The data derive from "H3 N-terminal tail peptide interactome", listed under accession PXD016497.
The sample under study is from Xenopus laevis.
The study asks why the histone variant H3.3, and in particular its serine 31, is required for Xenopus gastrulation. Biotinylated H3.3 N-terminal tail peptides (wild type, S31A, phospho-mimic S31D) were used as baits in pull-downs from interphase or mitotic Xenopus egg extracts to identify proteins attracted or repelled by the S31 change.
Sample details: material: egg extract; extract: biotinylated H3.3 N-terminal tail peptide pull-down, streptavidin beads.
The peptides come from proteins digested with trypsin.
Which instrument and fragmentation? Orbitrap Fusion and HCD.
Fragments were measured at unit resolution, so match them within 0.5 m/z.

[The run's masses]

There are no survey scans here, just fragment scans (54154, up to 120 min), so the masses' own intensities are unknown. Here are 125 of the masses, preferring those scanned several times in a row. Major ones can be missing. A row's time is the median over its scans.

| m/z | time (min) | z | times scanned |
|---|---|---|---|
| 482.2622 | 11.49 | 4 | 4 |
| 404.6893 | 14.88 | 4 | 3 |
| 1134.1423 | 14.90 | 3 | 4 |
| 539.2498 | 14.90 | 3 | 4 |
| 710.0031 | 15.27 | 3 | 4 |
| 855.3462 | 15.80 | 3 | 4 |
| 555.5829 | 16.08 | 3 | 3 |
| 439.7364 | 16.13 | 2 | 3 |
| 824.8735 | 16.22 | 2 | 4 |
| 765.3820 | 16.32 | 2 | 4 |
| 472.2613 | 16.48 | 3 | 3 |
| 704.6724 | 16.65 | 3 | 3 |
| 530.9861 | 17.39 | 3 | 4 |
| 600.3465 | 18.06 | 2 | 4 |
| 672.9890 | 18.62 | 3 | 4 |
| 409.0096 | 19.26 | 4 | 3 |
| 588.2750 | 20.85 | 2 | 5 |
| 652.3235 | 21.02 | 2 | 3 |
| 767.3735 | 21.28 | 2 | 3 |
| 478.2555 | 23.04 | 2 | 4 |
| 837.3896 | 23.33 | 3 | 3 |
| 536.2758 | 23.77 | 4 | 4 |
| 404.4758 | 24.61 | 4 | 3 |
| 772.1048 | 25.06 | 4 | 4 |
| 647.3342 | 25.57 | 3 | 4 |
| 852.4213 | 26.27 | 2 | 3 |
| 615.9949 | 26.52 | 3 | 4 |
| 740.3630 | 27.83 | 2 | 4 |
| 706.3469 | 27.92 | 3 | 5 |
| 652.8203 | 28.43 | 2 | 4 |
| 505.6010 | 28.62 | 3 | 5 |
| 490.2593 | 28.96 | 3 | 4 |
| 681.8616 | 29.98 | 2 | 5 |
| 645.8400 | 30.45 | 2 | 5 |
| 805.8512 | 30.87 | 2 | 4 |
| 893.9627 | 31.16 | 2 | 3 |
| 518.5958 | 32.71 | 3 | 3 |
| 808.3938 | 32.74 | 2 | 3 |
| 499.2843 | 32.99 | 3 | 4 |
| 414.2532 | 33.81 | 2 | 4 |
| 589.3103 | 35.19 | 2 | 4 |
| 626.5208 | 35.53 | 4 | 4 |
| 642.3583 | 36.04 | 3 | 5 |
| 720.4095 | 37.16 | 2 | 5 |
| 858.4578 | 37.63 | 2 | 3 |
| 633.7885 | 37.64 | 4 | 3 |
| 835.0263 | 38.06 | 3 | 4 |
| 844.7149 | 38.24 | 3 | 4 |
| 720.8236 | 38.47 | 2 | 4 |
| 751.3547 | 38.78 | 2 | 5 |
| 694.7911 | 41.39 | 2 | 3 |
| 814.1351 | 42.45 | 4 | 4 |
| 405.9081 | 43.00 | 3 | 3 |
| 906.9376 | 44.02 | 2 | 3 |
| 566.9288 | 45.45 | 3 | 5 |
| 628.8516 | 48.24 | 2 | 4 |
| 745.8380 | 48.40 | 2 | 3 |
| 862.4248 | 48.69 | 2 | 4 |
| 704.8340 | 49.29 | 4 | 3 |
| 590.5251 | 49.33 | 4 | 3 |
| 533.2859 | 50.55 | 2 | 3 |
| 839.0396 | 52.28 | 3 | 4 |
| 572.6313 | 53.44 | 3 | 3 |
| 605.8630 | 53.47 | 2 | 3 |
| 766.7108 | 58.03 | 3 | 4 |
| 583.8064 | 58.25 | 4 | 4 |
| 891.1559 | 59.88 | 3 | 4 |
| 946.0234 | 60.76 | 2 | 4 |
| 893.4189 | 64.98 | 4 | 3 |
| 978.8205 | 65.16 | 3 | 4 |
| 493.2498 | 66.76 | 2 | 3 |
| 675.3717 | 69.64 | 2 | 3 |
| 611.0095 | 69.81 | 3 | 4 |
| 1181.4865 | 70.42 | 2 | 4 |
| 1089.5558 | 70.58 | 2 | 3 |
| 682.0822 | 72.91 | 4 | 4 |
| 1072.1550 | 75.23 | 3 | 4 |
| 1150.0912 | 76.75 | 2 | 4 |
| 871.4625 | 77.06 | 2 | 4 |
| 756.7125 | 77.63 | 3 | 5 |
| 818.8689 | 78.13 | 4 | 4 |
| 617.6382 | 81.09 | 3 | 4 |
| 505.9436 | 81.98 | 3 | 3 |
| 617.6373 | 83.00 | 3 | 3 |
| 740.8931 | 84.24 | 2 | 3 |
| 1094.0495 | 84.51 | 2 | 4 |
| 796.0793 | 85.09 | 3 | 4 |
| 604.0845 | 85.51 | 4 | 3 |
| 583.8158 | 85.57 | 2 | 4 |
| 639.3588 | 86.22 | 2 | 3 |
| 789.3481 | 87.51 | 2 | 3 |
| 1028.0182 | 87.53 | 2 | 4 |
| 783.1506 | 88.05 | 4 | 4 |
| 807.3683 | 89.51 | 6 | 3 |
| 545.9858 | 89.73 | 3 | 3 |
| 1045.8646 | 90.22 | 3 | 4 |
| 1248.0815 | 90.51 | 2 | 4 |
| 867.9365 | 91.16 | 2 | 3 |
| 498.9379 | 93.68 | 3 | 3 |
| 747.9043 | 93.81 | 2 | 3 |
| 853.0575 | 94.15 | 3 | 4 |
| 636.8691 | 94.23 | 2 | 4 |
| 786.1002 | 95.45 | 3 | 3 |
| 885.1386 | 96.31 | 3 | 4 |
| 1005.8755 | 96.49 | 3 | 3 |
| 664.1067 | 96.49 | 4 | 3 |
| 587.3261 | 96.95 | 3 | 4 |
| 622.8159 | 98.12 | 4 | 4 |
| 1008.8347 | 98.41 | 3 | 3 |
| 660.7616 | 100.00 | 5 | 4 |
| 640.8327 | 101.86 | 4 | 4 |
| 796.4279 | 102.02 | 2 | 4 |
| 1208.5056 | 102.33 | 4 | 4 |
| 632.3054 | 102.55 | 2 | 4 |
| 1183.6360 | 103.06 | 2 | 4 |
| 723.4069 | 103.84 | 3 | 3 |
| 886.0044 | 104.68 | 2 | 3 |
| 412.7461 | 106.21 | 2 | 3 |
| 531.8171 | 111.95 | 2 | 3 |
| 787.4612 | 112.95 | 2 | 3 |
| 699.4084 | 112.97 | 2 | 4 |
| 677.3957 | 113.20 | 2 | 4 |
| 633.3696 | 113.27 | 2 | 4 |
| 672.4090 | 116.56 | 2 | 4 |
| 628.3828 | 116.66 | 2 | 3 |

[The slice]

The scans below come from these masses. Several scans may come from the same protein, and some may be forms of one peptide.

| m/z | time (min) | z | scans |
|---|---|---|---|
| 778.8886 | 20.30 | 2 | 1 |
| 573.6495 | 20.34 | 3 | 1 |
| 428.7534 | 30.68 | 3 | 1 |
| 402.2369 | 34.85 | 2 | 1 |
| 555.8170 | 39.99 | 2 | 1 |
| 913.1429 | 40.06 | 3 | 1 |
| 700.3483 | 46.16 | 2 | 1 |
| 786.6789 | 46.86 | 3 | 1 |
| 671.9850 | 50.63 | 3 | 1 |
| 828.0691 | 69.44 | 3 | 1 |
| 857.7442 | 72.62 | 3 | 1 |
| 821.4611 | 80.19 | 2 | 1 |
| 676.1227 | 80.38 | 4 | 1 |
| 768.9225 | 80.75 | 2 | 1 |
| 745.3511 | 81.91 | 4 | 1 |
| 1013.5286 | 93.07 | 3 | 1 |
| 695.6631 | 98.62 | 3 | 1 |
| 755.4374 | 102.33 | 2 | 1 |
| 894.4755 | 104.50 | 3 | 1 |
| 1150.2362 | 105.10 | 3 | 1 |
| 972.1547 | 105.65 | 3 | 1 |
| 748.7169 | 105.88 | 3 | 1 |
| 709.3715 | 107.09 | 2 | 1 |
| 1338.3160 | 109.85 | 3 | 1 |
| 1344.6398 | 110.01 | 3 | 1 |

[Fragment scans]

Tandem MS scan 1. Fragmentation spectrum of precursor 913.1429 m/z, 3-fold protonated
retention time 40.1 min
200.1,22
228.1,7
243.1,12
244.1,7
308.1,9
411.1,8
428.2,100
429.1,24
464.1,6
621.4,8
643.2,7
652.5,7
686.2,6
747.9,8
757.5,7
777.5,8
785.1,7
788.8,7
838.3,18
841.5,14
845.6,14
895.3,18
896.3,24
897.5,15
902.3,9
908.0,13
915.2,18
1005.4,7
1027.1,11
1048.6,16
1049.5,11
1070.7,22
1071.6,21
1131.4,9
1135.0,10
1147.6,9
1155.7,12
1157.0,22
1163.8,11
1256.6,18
Peptide: NINQQSGAHVELQRNPPPITDPGVR [probable, 90%]
Source protein: Far upstream element-binding protein 3 (fubp3.L, A0A8J1LFS0)
Marked peaks: 200.1 is a2, 228.1 is b2, 411.1 is y4-NH3, 428.2 is y4, 429.1 is y4 13C, 757.5 is y7, 788.8 is b14^2+, 845.6 is b15^2+, 1027.1 is y19^2+, 1048.6 is y10, 1070.7 is y20^2+, 1135.0 is y21^2+, 1155.7 is b21^2+

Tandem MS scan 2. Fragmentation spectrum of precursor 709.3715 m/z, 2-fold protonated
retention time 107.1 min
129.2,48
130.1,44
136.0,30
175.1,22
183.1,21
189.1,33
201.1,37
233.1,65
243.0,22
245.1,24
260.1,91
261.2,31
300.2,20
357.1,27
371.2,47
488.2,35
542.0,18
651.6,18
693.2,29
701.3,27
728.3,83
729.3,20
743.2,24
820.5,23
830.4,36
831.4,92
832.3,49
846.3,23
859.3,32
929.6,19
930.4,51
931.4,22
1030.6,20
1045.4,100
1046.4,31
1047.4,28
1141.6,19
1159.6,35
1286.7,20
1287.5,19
Peptide: MGALDVCPFIPVR [secure, 99%]
Source protein: Formimidoyltransferase-cyclodeaminase (XELAEV_18044802mg, A0A974BZQ9)
Marked peaks: 175.1 is y1, 189.1 is b2, 243.0 is b3-NH3, 260.1 is b3, 371.2 is y3, 488.2 is b5, 728.3 is y6, 729.3 is y6 13C, 831.4 is y7, 832.3 is y7 13C, 930.4 is y8, 931.4 is y8 13C, 1045.4 is y9, 1046.4 is y9 13C, 1141.6 is y10-NH3, 1286.7 is y12

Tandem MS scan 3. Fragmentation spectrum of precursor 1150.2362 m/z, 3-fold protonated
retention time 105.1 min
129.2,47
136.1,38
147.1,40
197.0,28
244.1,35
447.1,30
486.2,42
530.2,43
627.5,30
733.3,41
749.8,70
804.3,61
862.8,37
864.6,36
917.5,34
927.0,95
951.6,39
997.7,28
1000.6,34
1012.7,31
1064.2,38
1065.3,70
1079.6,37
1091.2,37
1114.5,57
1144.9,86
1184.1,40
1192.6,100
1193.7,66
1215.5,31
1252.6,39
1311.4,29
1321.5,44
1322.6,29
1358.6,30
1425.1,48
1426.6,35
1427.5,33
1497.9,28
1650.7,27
Peptide: (ac)-MLSRPKPGESEEDLLQFQEQFLAANTSAAAK [probable, 90%]
Source protein: RNA polymerase II-associated protein 1 isoform X1 (rpap1.L, A0A1L8FAF3)
Marked peaks: 147.1 is y1, 447.1 is y5, 530.2 is b4, 733.3 is y8, 749.8 is b13^2+, 804.3 is y9, 862.8 is y16^2+ or b15^2+, 917.5 is y10, 927.0 is b16^2+, 1000.6 is b17^2+, 1064.2 is b18^2+, 1184.1 is b20-H2O^2+, 1192.6 is y12, 1193.7 is y12 13C, 1321.5 is y13, 1322.6 is y13 13C, 1358.6 is b23^2+

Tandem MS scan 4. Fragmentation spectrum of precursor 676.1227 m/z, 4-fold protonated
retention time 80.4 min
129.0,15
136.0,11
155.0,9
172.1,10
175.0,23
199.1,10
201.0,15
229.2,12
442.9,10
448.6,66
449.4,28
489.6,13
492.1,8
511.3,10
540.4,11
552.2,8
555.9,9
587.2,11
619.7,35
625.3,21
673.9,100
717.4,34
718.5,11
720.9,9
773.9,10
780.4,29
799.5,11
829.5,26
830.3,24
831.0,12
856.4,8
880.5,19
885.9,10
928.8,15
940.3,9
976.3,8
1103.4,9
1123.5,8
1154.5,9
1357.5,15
Peptide: MAGAAHFLGPSNLSPGLTPLIVPQRR isolated at M+1 [favoured, 75%]; alternatively MAGAAHFLGPSN(deam)LSPGLTPLIVPQRR [outside chance, 15%]
Source protein: a variant or close relative of Homeotic protein spalt-major (XELAEV_18046188mg, A0A974H0M4)
Marked peaks, assuming the first: 175.0 is y1 or a2, 511.3 is a6, 540.4 is y9^2+, 625.3 is b13-H2O^2+ or y11^2+, 673.9 is y12^2+, 717.4 is y13^2+, 773.9 is y14^2+, 799.5 is b8, 856.4 is b9, 1154.5 is b12

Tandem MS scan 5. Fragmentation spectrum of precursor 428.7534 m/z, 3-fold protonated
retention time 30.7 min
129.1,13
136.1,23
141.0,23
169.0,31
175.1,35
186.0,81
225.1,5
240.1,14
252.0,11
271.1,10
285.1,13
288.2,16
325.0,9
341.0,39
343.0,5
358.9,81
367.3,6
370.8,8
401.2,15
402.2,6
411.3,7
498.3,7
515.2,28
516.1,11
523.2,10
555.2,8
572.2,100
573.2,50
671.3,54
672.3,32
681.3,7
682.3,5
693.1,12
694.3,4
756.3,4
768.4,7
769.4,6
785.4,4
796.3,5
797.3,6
Peptide: no peptide assigned

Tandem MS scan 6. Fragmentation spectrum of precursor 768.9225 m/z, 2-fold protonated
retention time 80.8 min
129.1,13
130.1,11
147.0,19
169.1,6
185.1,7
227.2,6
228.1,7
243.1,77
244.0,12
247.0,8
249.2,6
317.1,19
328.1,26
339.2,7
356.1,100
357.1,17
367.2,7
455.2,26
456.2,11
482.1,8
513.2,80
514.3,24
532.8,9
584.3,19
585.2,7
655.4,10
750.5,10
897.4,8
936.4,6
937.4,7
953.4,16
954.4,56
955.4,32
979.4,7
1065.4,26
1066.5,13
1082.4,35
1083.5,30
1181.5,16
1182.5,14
Peptide: (ac)-AELVQGQNAAPVGIK [secure, 99%]
Source protein: Far upstream element-binding protein 3 (fubp3.L, A0A8J1LFS0)
Marked peaks: 129.1 is y1-H2O, 147.0 is y1, 243.1 is b2, 317.1 is y3, 328.1 is a3, 356.1 is b3, 357.1 is b3 13C, 455.2 is b4, 513.2 is y5, 514.3 is y5 13C, 584.3 is y6, 585.2 is y6 13C, 655.4 is y7, 897.4 is y9, 937.4 is y10-NH3, 953.4 is b9, 954.4 is y10, 955.4 is y10 13C, 1065.4 is y11-NH3, 1066.5 is y11-NH3 13C, 1082.4 is y11, 1083.5 is y11 13C, 1181.5 is y12, 1182.5 is y12 13C

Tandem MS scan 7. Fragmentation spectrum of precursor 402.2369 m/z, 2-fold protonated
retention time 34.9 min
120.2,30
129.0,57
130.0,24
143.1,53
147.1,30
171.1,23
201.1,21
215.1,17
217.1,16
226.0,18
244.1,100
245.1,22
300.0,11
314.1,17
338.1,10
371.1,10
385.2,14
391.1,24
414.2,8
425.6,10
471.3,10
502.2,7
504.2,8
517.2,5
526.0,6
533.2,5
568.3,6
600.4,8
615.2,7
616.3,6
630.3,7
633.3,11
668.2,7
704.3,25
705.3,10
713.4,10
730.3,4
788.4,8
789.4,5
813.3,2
Peptide: VAEIFPK [secure, 99%]
Source protein: Homeotic protein spalt-major (XELAEV_18046188mg, A0A974H0M4)
Marked peaks: 129.0 is y1-H2O, 143.1 is a2, 147.1 is y1, 171.1 is b2, 226.0 is y2-H2O, 244.1 is y2, 300.0 is b3, 391.1 is y3, 504.2 is y4, 615.2 is y5-H2O, 633.3 is y5, 704.3 is y6, 705.3 is y6 13C

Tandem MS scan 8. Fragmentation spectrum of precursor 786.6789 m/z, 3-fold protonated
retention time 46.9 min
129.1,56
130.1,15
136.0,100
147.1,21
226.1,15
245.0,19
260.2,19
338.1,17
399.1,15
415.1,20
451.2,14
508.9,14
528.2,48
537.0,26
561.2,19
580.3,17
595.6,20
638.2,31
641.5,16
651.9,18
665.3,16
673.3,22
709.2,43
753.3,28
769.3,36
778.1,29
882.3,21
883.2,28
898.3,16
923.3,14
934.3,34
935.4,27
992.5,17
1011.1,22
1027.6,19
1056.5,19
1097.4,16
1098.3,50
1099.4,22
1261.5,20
Peptide: TVHLEEPQYYSEEDTSGMSR [secure, 99%]
Source protein: RNA polymerase II-associated protein 1 isoform X1 (rpap1.L, A0A1L8FAF3)
Marked peaks: 136.0 is Imm-Y, 245.0 is y2-NH3, 338.1 is b3, 451.2 is b4, 537.0 is y5, 580.3 is b5, 638.2 is y6, 665.3 is b11-H2O^2+, 709.2 is b6, 753.3 is y7, 882.3 is y8, 934.3 is b8, 1011.1 is y17^2+ or y9, 1097.4 is b9, 1098.3 is y10, 1099.4 is y10 13C, 1261.5 is y11

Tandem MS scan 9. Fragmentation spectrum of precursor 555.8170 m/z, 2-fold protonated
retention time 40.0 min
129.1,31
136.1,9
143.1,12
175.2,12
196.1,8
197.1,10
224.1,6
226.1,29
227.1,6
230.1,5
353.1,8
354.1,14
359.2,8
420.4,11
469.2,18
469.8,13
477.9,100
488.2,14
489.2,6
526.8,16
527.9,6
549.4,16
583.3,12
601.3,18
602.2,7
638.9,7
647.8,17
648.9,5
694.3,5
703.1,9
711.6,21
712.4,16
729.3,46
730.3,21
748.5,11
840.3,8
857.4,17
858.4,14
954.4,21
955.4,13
Peptide: GVPQQIELAR [secure, 99%]
Source protein: Far upstream element-binding protein 3 (fubp3.L, A0A8J1LFS0)
Marked peaks: 129.1 is a2, 175.2 is y1, 226.1 is a3, 354.1 is a4, 359.2 is y3, 477.9 is y8^2+, 488.2 is y4, 489.2 is y4 13C, 583.3 is y5-H2O, 601.3 is y5, 602.2 is y5 13C, 729.3 is y6, 730.3 is y6 13C, 840.3 is y7-NH3, 857.4 is y7, 954.4 is y8, 955.4 is y8 13C

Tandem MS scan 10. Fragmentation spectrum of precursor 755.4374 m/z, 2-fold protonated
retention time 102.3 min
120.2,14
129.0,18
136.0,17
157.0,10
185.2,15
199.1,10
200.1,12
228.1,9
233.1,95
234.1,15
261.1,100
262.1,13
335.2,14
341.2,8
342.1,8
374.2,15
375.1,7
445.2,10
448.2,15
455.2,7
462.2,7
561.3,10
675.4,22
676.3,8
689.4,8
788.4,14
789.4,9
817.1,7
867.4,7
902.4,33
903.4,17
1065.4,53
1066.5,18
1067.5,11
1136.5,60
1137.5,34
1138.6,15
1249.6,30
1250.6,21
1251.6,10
Peptide: FLIAYNINLLSTK [secure, 99%]
Source protein: Formimidoyltransferase-cyclodeaminase (XELAEV_18044802mg, A0A974BZQ9)
Marked peaks: 129.0 is y1-H2O, 136.0 is Imm-Y, 233.1 is a2, 261.1 is b2, 335.2 is y3, 374.2 is b3, 445.2 is b4, 448.2 is y4, 561.3 is y5, 675.4 is y6, 676.3 is y6 13C, 788.4 is y7, 789.4 is y7 13C, 902.4 is y8, 903.4 is y8 13C, 1065.4 is y9, 1066.5 is y9 13C, 1136.5 is y10, 1137.5 is y10 13C, 1249.6 is y11, 1250.6 is y11 13C

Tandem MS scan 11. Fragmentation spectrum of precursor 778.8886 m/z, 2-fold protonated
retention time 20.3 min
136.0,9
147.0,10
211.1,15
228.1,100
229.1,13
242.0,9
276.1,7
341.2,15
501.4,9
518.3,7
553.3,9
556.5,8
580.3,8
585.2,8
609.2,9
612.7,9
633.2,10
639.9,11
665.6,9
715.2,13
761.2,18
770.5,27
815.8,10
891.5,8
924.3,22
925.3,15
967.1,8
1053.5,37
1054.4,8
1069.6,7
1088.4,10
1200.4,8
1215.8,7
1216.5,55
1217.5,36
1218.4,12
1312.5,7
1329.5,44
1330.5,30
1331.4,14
Peptide: VQIYEYNENTRK [secure, 99%]
Source protein: Nucleoporin SEH1-A (seh1l-a, Q4FZW5) (or a close relative)
Marked peaks: 136.0 is Imm-Y, 147.0 is y1, 211.1 is b2-NH3, 228.1 is b2, 341.2 is b3, 518.3 is y4, 609.2 is y9^2+, 633.2 is b5, 665.6 is y10^2+, 761.2 is y6, 924.3 is y7, 925.3 is y7 13C, 1053.5 is y8, 1054.4 is y8 13C, 1216.5 is y9, 1217.5 is y9 13C, 1312.5 is y10-NH3, 1329.5 is y10, 1330.5 is y10 13C

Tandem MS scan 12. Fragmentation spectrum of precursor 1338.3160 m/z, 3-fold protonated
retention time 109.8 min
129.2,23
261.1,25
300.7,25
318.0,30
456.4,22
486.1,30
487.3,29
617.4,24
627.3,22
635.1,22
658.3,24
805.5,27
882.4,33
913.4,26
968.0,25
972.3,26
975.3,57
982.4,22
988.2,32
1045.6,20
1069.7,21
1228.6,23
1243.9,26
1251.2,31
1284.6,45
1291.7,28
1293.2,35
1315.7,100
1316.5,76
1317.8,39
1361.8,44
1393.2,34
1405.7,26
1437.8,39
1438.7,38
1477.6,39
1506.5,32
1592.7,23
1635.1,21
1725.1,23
Peptide: MNPYPVPEHLDNVPTTSGIPYGMSVPLDESNLIADTK isolated at M+1 [uncertain, 60%]
Source protein: Homeotic protein spalt-major (XELAEV_18046188mg, A0A974H0M4), if the peptide is right
Marked peaks: 658.3 is y12^2+, 972.3 is y9-H2O, 975.3 is y18^2+ or b18^2+, 1315.7 is y12, 1316.5 is y12 13C, 1506.5 is b13

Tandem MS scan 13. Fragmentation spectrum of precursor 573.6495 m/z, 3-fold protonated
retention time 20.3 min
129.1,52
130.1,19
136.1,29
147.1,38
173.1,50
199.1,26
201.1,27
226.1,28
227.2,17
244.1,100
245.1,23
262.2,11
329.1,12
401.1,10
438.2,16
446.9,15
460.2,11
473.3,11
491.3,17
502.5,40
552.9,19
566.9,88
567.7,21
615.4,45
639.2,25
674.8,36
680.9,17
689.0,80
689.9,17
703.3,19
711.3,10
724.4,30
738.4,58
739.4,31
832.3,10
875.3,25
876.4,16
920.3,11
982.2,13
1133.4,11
Peptide: ARPNTVVHQEPFVPK [secure, 99%]
Source protein: Targeting protein for Xklp2-A (tpx2-a, Q6NUF4) (or a close relative)
Marked peaks: 129.1 is y1-H2O, 147.1 is y1, 226.1 is y2-H2O, 244.1 is y2, 438.2 is b8^2+, 473.3 is y4-NH3, 491.3 is y8^2+, 502.5 is b9^2+, 566.9 is b10^2+, 615.4 is b11^2+, 639.2 is b6, 689.0 is b12^2+, 738.4 is b7 or b13^2+, 875.3 is b8, 876.4 is b8 13C

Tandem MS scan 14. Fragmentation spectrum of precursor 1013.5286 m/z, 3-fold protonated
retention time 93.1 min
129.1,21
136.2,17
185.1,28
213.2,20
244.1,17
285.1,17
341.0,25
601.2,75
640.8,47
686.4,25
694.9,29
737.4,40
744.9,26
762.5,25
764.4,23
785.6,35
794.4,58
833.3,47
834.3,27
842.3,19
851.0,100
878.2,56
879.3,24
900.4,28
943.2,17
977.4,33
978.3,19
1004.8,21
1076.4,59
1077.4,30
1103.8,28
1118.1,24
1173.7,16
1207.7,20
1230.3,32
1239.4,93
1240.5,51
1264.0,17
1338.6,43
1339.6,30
Peptide: LVEGILHAPENGWGNLVYVVNYPKDNK [secure, 99%]
Source protein: TAR DNA-binding protein 43 (tardbp.S, A0A8J0TE74)
Marked peaks: 129.1 is y1-H2O, 136.2 is Imm-Y, 185.1 is a2, 213.2 is b2, 601.2 is y5, 737.4 is b14^2+, 762.5 is b7, 764.4 is y6, 794.4 is b15^2+, 833.3 is b8, 834.3 is b8 13C, 842.3 is b16-NH3^2+ or b16-H2O^2+, 851.0 is b16^2+, 878.2 is y7, 879.3 is y7 13C, 900.4 is b17^2+, 977.4 is y8, 978.3 is y8 13C, 1076.4 is y9, 1077.4 is y9 13C, 1103.8 is y19^2+, 1173.7 is b11, 1207.7 is y21^2+, 1230.3 is b12, 1239.4 is y10, 1240.5 is y10 13C, 1264.0 is y22^2+, 1338.6 is y11, 1339.6 is y11 13C

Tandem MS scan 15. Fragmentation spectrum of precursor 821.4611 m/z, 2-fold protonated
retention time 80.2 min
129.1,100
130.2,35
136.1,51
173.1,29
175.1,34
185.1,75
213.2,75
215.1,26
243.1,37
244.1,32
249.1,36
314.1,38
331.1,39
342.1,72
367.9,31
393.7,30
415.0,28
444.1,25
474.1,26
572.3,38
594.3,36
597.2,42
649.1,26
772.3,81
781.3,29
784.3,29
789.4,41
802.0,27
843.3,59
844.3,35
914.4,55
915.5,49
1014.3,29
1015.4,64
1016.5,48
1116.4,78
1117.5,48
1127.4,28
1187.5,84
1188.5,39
Peptide: VLELATTAAAEQLGVR [secure, 99%]
Source protein: Protoporphyrinogen oxidase (ppox.L, A0A1L8FD07)
Marked peaks: 175.1 is y1, 185.1 is a2, 213.2 is b2, 314.1 is a3, 331.1 is y3, 342.1 is b3, 444.1 is y4, 572.3 is y5, 594.3 is y12^2+, 772.3 is y7, 781.3 is b8-H2O, 843.3 is y8, 844.3 is y8 13C, 914.4 is y9, 1015.4 is y10, 1016.5 is y10 13C, 1116.4 is y11, 1117.5 is y11 13C, 1187.5 is y12, 1188.5 is y12 13C

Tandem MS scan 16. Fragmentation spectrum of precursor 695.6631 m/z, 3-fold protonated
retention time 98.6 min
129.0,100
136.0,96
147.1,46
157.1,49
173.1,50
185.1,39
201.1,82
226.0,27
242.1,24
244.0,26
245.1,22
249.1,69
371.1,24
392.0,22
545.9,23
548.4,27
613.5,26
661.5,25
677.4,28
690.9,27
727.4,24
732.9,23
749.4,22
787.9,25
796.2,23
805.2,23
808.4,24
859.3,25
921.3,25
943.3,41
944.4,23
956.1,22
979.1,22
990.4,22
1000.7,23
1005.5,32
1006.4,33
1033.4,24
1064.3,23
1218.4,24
Peptide: AEYLDQFNVFFYHYTK [probable, 90%]
Source protein: E3 ubiquitin-protein ligase (ubr1.L, A0A8J0TKT2)
Marked peaks: 129.0 is y1-H2O, 136.0 is Imm-Y, 147.1 is y1, 173.1 is a2, 201.1 is b2, 548.4 is y4, 805.2 is y12^2+, 943.3 is y14^2+, 1005.5 is y7, 1218.4 is y9

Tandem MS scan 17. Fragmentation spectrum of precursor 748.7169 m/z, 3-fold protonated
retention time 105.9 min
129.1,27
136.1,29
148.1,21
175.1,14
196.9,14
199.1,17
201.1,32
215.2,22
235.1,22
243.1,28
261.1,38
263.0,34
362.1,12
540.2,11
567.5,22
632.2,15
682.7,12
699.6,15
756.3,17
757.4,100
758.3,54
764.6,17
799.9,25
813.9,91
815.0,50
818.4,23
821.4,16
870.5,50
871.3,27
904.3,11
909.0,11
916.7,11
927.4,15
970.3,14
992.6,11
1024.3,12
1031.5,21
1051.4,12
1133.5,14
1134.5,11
Peptide: unidentified

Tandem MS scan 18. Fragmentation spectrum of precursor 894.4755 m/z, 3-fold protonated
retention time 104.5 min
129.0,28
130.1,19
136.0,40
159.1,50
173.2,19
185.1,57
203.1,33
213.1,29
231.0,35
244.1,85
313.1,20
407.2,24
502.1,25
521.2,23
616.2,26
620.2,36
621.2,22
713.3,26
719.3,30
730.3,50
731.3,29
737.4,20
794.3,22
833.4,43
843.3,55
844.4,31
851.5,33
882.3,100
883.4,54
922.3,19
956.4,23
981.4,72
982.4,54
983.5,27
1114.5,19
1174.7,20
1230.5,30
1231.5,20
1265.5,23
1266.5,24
Against scan 14, the neutral mass is about 357.16 Da lighter. Recurring here: that scan's b2, b8, b12, b14^2+ and b15^2+. Moved by the same mass: that scan's y5 to 244.1 (y2 here), y6 to 407.2 (y3 here), y7 to 521.2 (y4 here), y8 to 620.2 (y5 here), y9 to 719.3 (y6 here).
Peptide: LVEGILHAPENGWGNLVYVVNYPK [secure, 99%]
Source protein: TAR DNA-binding protein 43 (tardbp.S, A0A8J0TE74)
Marked peaks: 129.0 is y1-H2O, 136.0 is Imm-Y, 159.1 is Imm-W, 185.1 is a2, 213.1 is b2, 244.1 is y2, 313.1 is b6^2+, 407.2 is y3, 521.2 is y4, 616.2 is b12^2+, 620.2 is y5, 719.3 is y6, 737.4 is b14^2+, 794.3 is b15^2+, 833.4 is b8, 882.3 is y7, 883.4 is y7 13C, 981.4 is y8, 982.4 is y8 13C, 1230.5 is b12, 1231.5 is b12 13C, 1265.5 is y11

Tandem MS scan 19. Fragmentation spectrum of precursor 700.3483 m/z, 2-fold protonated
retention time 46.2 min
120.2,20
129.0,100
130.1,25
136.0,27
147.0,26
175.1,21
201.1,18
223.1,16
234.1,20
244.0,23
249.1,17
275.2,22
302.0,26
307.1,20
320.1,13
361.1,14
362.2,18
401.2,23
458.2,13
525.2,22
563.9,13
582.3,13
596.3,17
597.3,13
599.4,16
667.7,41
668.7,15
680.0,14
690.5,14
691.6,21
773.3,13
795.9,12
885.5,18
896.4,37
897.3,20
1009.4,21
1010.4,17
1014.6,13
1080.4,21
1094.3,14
Peptide: ATFALDNAAYQSK [secure, 99%]
Source protein: Intraflagellar transport protein 70A (ift70a, Q6INU8)
Marked peaks: 120.2 is Imm-F, 129.0 is y1-H2O, 136.0 is Imm-Y, 147.0 is y1, 234.1 is y2, 302.0 is b3-H2O, 320.1 is b3, 362.2 is y3, 525.2 is y4, 596.3 is y5, 691.6 is p-H2O^2+, 896.4 is y8, 897.3 is y8 13C, 1009.4 is y9, 1010.4 is y9 13C, 1080.4 is y10

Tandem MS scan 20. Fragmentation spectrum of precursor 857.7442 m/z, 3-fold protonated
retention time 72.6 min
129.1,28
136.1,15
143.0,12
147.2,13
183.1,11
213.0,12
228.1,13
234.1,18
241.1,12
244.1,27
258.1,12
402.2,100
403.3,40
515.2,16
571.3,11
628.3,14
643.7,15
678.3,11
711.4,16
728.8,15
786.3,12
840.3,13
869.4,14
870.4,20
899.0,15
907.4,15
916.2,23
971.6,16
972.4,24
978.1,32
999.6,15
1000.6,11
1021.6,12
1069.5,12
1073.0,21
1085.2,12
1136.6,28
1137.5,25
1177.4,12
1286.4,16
Peptide: NGPGFHNDMDSNSTVQEILIPASK [probable, 90%]
Source protein: Far upstream element-binding protein 3 (fubp3.L, A0A8J1LFS0)
Marked peaks: 129.1 is y1-H2O, 147.2 is y1, 234.1 is y2, 241.1 is a3, 258.1 is y5^2+, 402.2 is y4, 515.2 is y5, 628.3 is y6, 643.7 is b12^2+ or y12^2+, 678.3 is b13-H2O^2+, 728.8 is b14-H2O^2+, 870.4 is y8, 972.4 is b18^2+ or y18-H2O^2+, 1286.4 is b12

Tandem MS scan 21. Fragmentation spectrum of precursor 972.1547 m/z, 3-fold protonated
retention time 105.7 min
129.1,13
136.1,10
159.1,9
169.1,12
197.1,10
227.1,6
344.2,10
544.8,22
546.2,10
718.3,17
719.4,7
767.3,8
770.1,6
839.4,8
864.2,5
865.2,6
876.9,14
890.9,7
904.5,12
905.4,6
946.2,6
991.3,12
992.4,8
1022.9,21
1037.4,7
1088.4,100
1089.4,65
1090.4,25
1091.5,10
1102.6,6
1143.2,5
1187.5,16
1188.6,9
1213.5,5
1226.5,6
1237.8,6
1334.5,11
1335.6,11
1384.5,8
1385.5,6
Peptide: LKNPEWAPDFGEPVFVPSWGATVSGAR [probable, 90%]
Source protein: Formimidoyltransferase-cyclodeaminase (XELAEV_18044802mg, A0A974BZQ9)
Marked peaks: 159.1 is Imm-W, 227.1 is b4^2+, 544.8 is y11^2+, 718.3 is y8, 719.4 is y8 13C, 839.4 is b7, 864.2 is b15^2+, 904.5 is y9, 905.4 is y9 13C, 991.3 is y10, 992.4 is y10 13C, 1088.4 is y11, 1089.4 is y11 13C, 1187.5 is y12, 1188.6 is y12 13C, 1213.5 is b22^2+, 1334.5 is y13, 1335.6 is y13 13C, 1384.5 is b12, 1385.5 is b12 13C

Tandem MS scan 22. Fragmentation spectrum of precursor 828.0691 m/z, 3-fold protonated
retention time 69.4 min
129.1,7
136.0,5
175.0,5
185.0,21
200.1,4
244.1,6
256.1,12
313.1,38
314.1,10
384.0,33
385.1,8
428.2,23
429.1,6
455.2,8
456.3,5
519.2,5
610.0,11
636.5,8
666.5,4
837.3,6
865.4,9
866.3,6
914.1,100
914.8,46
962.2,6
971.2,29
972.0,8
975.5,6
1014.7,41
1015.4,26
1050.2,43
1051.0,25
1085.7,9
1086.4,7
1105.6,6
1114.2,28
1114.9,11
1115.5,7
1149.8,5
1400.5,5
Peptide: (ac)-AAAGAASNPGGGPEMVRGQAFDVGPR [secure, 99%]
Source protein: Mitogen-activated protein kinase 1 (mapk1, P26696)
Marked peaks: 175.0 is y1, 185.0 is b2, 256.1 is b3, 313.1 is b4, 384.0 is b5, 385.1 is b5 13C, 428.2 is y4, 429.1 is y4 13C, 455.2 is b6, 610.0 is y18^3+, 837.3 is y16^2+, 865.4 is y17^2+, 914.1 is y18^2+, 971.2 is y19^2+, 1014.7 is y20^2+, 1050.2 is y21^2+, 1085.7 is y22^2+, 1114.2 is y23^2+, 1149.8 is y24^2+

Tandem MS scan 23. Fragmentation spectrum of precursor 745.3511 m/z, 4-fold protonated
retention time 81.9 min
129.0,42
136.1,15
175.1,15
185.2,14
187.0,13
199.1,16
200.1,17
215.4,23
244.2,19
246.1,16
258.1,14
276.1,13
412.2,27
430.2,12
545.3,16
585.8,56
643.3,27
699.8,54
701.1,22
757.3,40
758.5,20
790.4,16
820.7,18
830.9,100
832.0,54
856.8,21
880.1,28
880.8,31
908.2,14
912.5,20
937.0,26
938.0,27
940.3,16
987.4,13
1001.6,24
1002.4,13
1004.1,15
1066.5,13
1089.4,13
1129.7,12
Peptide: SGTFQAQEKELVFDIDMTDYDDVRR [secure, 99%]
Source protein: DNA primase (prim1.S, Q800A4)
Marked peaks: 136.1 is Imm-Y, 175.1 is y1, 246.1 is b3, 412.2 is y3-H2O or y6^2+, 430.2 is y3, 545.3 is y4, 585.8 is y9^2+, 643.3 is y5-NH3 or y10^2+, 699.8 is y11^2+, 757.3 is y12^2+, 830.9 is y13^2+, 880.8 is y14^2+, 937.0 is y15^2+, 1001.6 is y16^2+

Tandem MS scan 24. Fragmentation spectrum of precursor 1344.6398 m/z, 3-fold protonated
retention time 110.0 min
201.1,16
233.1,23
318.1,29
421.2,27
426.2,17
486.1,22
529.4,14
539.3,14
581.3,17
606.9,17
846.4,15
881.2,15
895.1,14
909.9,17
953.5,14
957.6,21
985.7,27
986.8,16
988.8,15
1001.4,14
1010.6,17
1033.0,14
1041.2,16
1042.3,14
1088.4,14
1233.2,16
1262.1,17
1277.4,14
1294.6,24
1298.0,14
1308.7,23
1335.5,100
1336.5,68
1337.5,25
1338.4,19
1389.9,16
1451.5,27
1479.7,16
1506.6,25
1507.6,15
Peptide: MNPYPVPEHLDNVPTTSGIPYGMSVPLDESNVFADTK [uncertain, 60%]
Source protein: a variant or close relative of Homeotic protein spalt-major (XELAEV_18046188mg, A0A974H0M4), if the peptide is right
Marked peaks: 581.3 is y5, 881.2 is y8, 985.7 is y18^2+, 1010.6 is y9, 1033.0 is y19-H2O^2+, 1335.5 is y12, 1336.5 is y12 13C, 1506.6 is b13, 1507.6 is b13 13C

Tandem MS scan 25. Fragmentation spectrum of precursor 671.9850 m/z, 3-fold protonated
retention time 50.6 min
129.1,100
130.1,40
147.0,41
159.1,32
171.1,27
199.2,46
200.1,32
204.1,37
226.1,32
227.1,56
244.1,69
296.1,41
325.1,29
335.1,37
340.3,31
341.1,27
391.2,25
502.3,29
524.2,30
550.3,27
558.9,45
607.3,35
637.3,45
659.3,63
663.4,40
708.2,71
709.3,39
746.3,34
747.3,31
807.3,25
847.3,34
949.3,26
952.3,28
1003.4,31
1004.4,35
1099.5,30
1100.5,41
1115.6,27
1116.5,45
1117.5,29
Peptide: AHSPMIAVGSDDSSPNIMGK [secure, 99%]
Source protein: Nucleoporin SEH1-A (seh1l-a, Q4FZW5) (or a close relative)
Marked peaks: 129.1 is y1-H2O, 147.0 is y1, 204.1 is y2, 296.1 is b3, 335.1 is y3, 524.2 is b5, 637.3 is b6, 659.3 is y6, 708.2 is b7, 709.3 is b7 13C, 746.3 is y7, 807.3 is b8

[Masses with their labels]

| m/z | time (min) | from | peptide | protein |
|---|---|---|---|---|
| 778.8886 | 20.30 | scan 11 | VQIYEYNENTRK | seh1l-a (or a close relative) |
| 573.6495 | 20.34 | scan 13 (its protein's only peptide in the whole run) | ARPNTVVHQEPFVPK | tpx2-a (or a close relative) (rests on one peptide) |
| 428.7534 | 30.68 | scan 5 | unknown | - |
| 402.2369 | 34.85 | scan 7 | VAEIFPK | Homeotic protein spalt-major (A0A974H0M4) |
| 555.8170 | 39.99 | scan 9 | GVPQQIELAR | fubp3.L |
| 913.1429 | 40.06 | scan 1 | NINQQSGAHVELQRNPPPITDPGVR | fubp3.L |
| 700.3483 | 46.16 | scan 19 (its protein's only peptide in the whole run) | ATFALDNAAYQSK | ift70a (rests on one peptide) |
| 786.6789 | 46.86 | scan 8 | TVHLEEPQYYSEEDTSGMSR | rpap1.L |
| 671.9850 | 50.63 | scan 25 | AHSPMIAVGSDDSSPNIMGK | seh1l-a (or a close relative) |
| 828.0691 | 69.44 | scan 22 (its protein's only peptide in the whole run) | (ac)-AAAGAASNPGGGPEMVRGQAFDVGPR | mapk1 (rests on one peptide) |
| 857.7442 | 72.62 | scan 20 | NGPGFHNDMDSNSTVQEILIPASK | fubp3.L |
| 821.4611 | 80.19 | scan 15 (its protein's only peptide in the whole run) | VLELATTAAAEQLGVR | ppox.L (rests on one peptide) |
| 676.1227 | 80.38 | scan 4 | MAGAAHFLGPSNLSPGLTPLIVPQRR isolated at M+1 (uncertain) | a variant or close relative of Homeotic protein spalt-major (A0A974H0M4) |
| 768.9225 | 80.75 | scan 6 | (ac)-AELVQGQNAAPVGIK | fubp3.L |
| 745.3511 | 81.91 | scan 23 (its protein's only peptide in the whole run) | SGTFQAQEKELVFDIDMTDYDDVRR | prim1.S (rests on one peptide) |
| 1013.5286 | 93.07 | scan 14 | LVEGILHAPENGWGNLVYVVNYPKDNK | tardbp.S |
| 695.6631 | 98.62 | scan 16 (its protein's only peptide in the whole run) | AEYLDQFNVFFYHYTK | ubr1.L (rests on one peptide) |
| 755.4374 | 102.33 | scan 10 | FLIAYNINLLSTK | Formimidoyltransferase-cyclodeaminase (A0A974BZQ9) |
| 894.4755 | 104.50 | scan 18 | LVEGILHAPENGWGNLVYVVNYPK | tardbp.S |
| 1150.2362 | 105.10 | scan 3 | (ac)-MLSRPKPGESEEDLLQFQEQFLAANTSAAAK | rpap1.L |
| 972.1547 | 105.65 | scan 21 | LKNPEWAPDFGEPVFVPSWGATVSGAR | Formimidoyltransferase-cyclodeaminase (A0A974BZQ9) |
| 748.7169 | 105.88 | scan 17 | unknown | - |
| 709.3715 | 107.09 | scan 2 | MGALDVCPFIPVR | Formimidoyltransferase-cyclodeaminase (A0A974BZQ9) |
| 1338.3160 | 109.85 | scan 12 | MNPYPVPEHLDNVPTTSGIPYGMSVPLDESNLIADTK isolated at M+1 (uncertain) | Homeotic protein spalt-major (A0A974H0M4), if the peptide is right |
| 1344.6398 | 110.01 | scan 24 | MNPYPVPEHLDNVPTTSGIPYGMSVPLDESNVFADTK (uncertain) | a variant or close relative of Homeotic protein spalt-major (A0A974H0M4), if the peptide is right |

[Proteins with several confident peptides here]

- Scans 1, 6, 9 and 20: 4 peptides of Far upstream element-binding protein 3 (fubp3.L, A0A8J1LFS0). These scans cover residues 2-16, 151-174, 380-404 and 410-419 of its 546 residues.
- Scans 2, 10 and 21: 3 peptides of Formimidoyltransferase-cyclodeaminase (XELAEV_18044802mg, A0A974BZQ9). These scans cover residues 85-97, 153-179 and 181-193 of its 551 residues.
- Scans 3 and 8: 2 peptides of RNA polymerase II-associated protein 1 isoform X1 (rpap1.L, A0A1L8FAF3). These scans cover residues 1-31 and 286-305 of its 1425 residues.
- Scans 4 and 7: 2 peptides of Homeotic protein spalt-major (XELAEV_18046188mg, A0A974H0M4) or of its close relatives. Scans 12 and 24 may belong here too.
- Scans 11 and 25: 2 peptides of Nucleoporin SEH1-A (seh1l-a, Q4FZW5). These scans cover residues 177-208 of its 360 residues. Each could also come from a close relative.
- Scans 14 and 18: 2 peptides of TAR DNA-binding protein 43 (tardbp.S, A0A8J0TE74). These scans cover residues 61-87 of its 413 residues.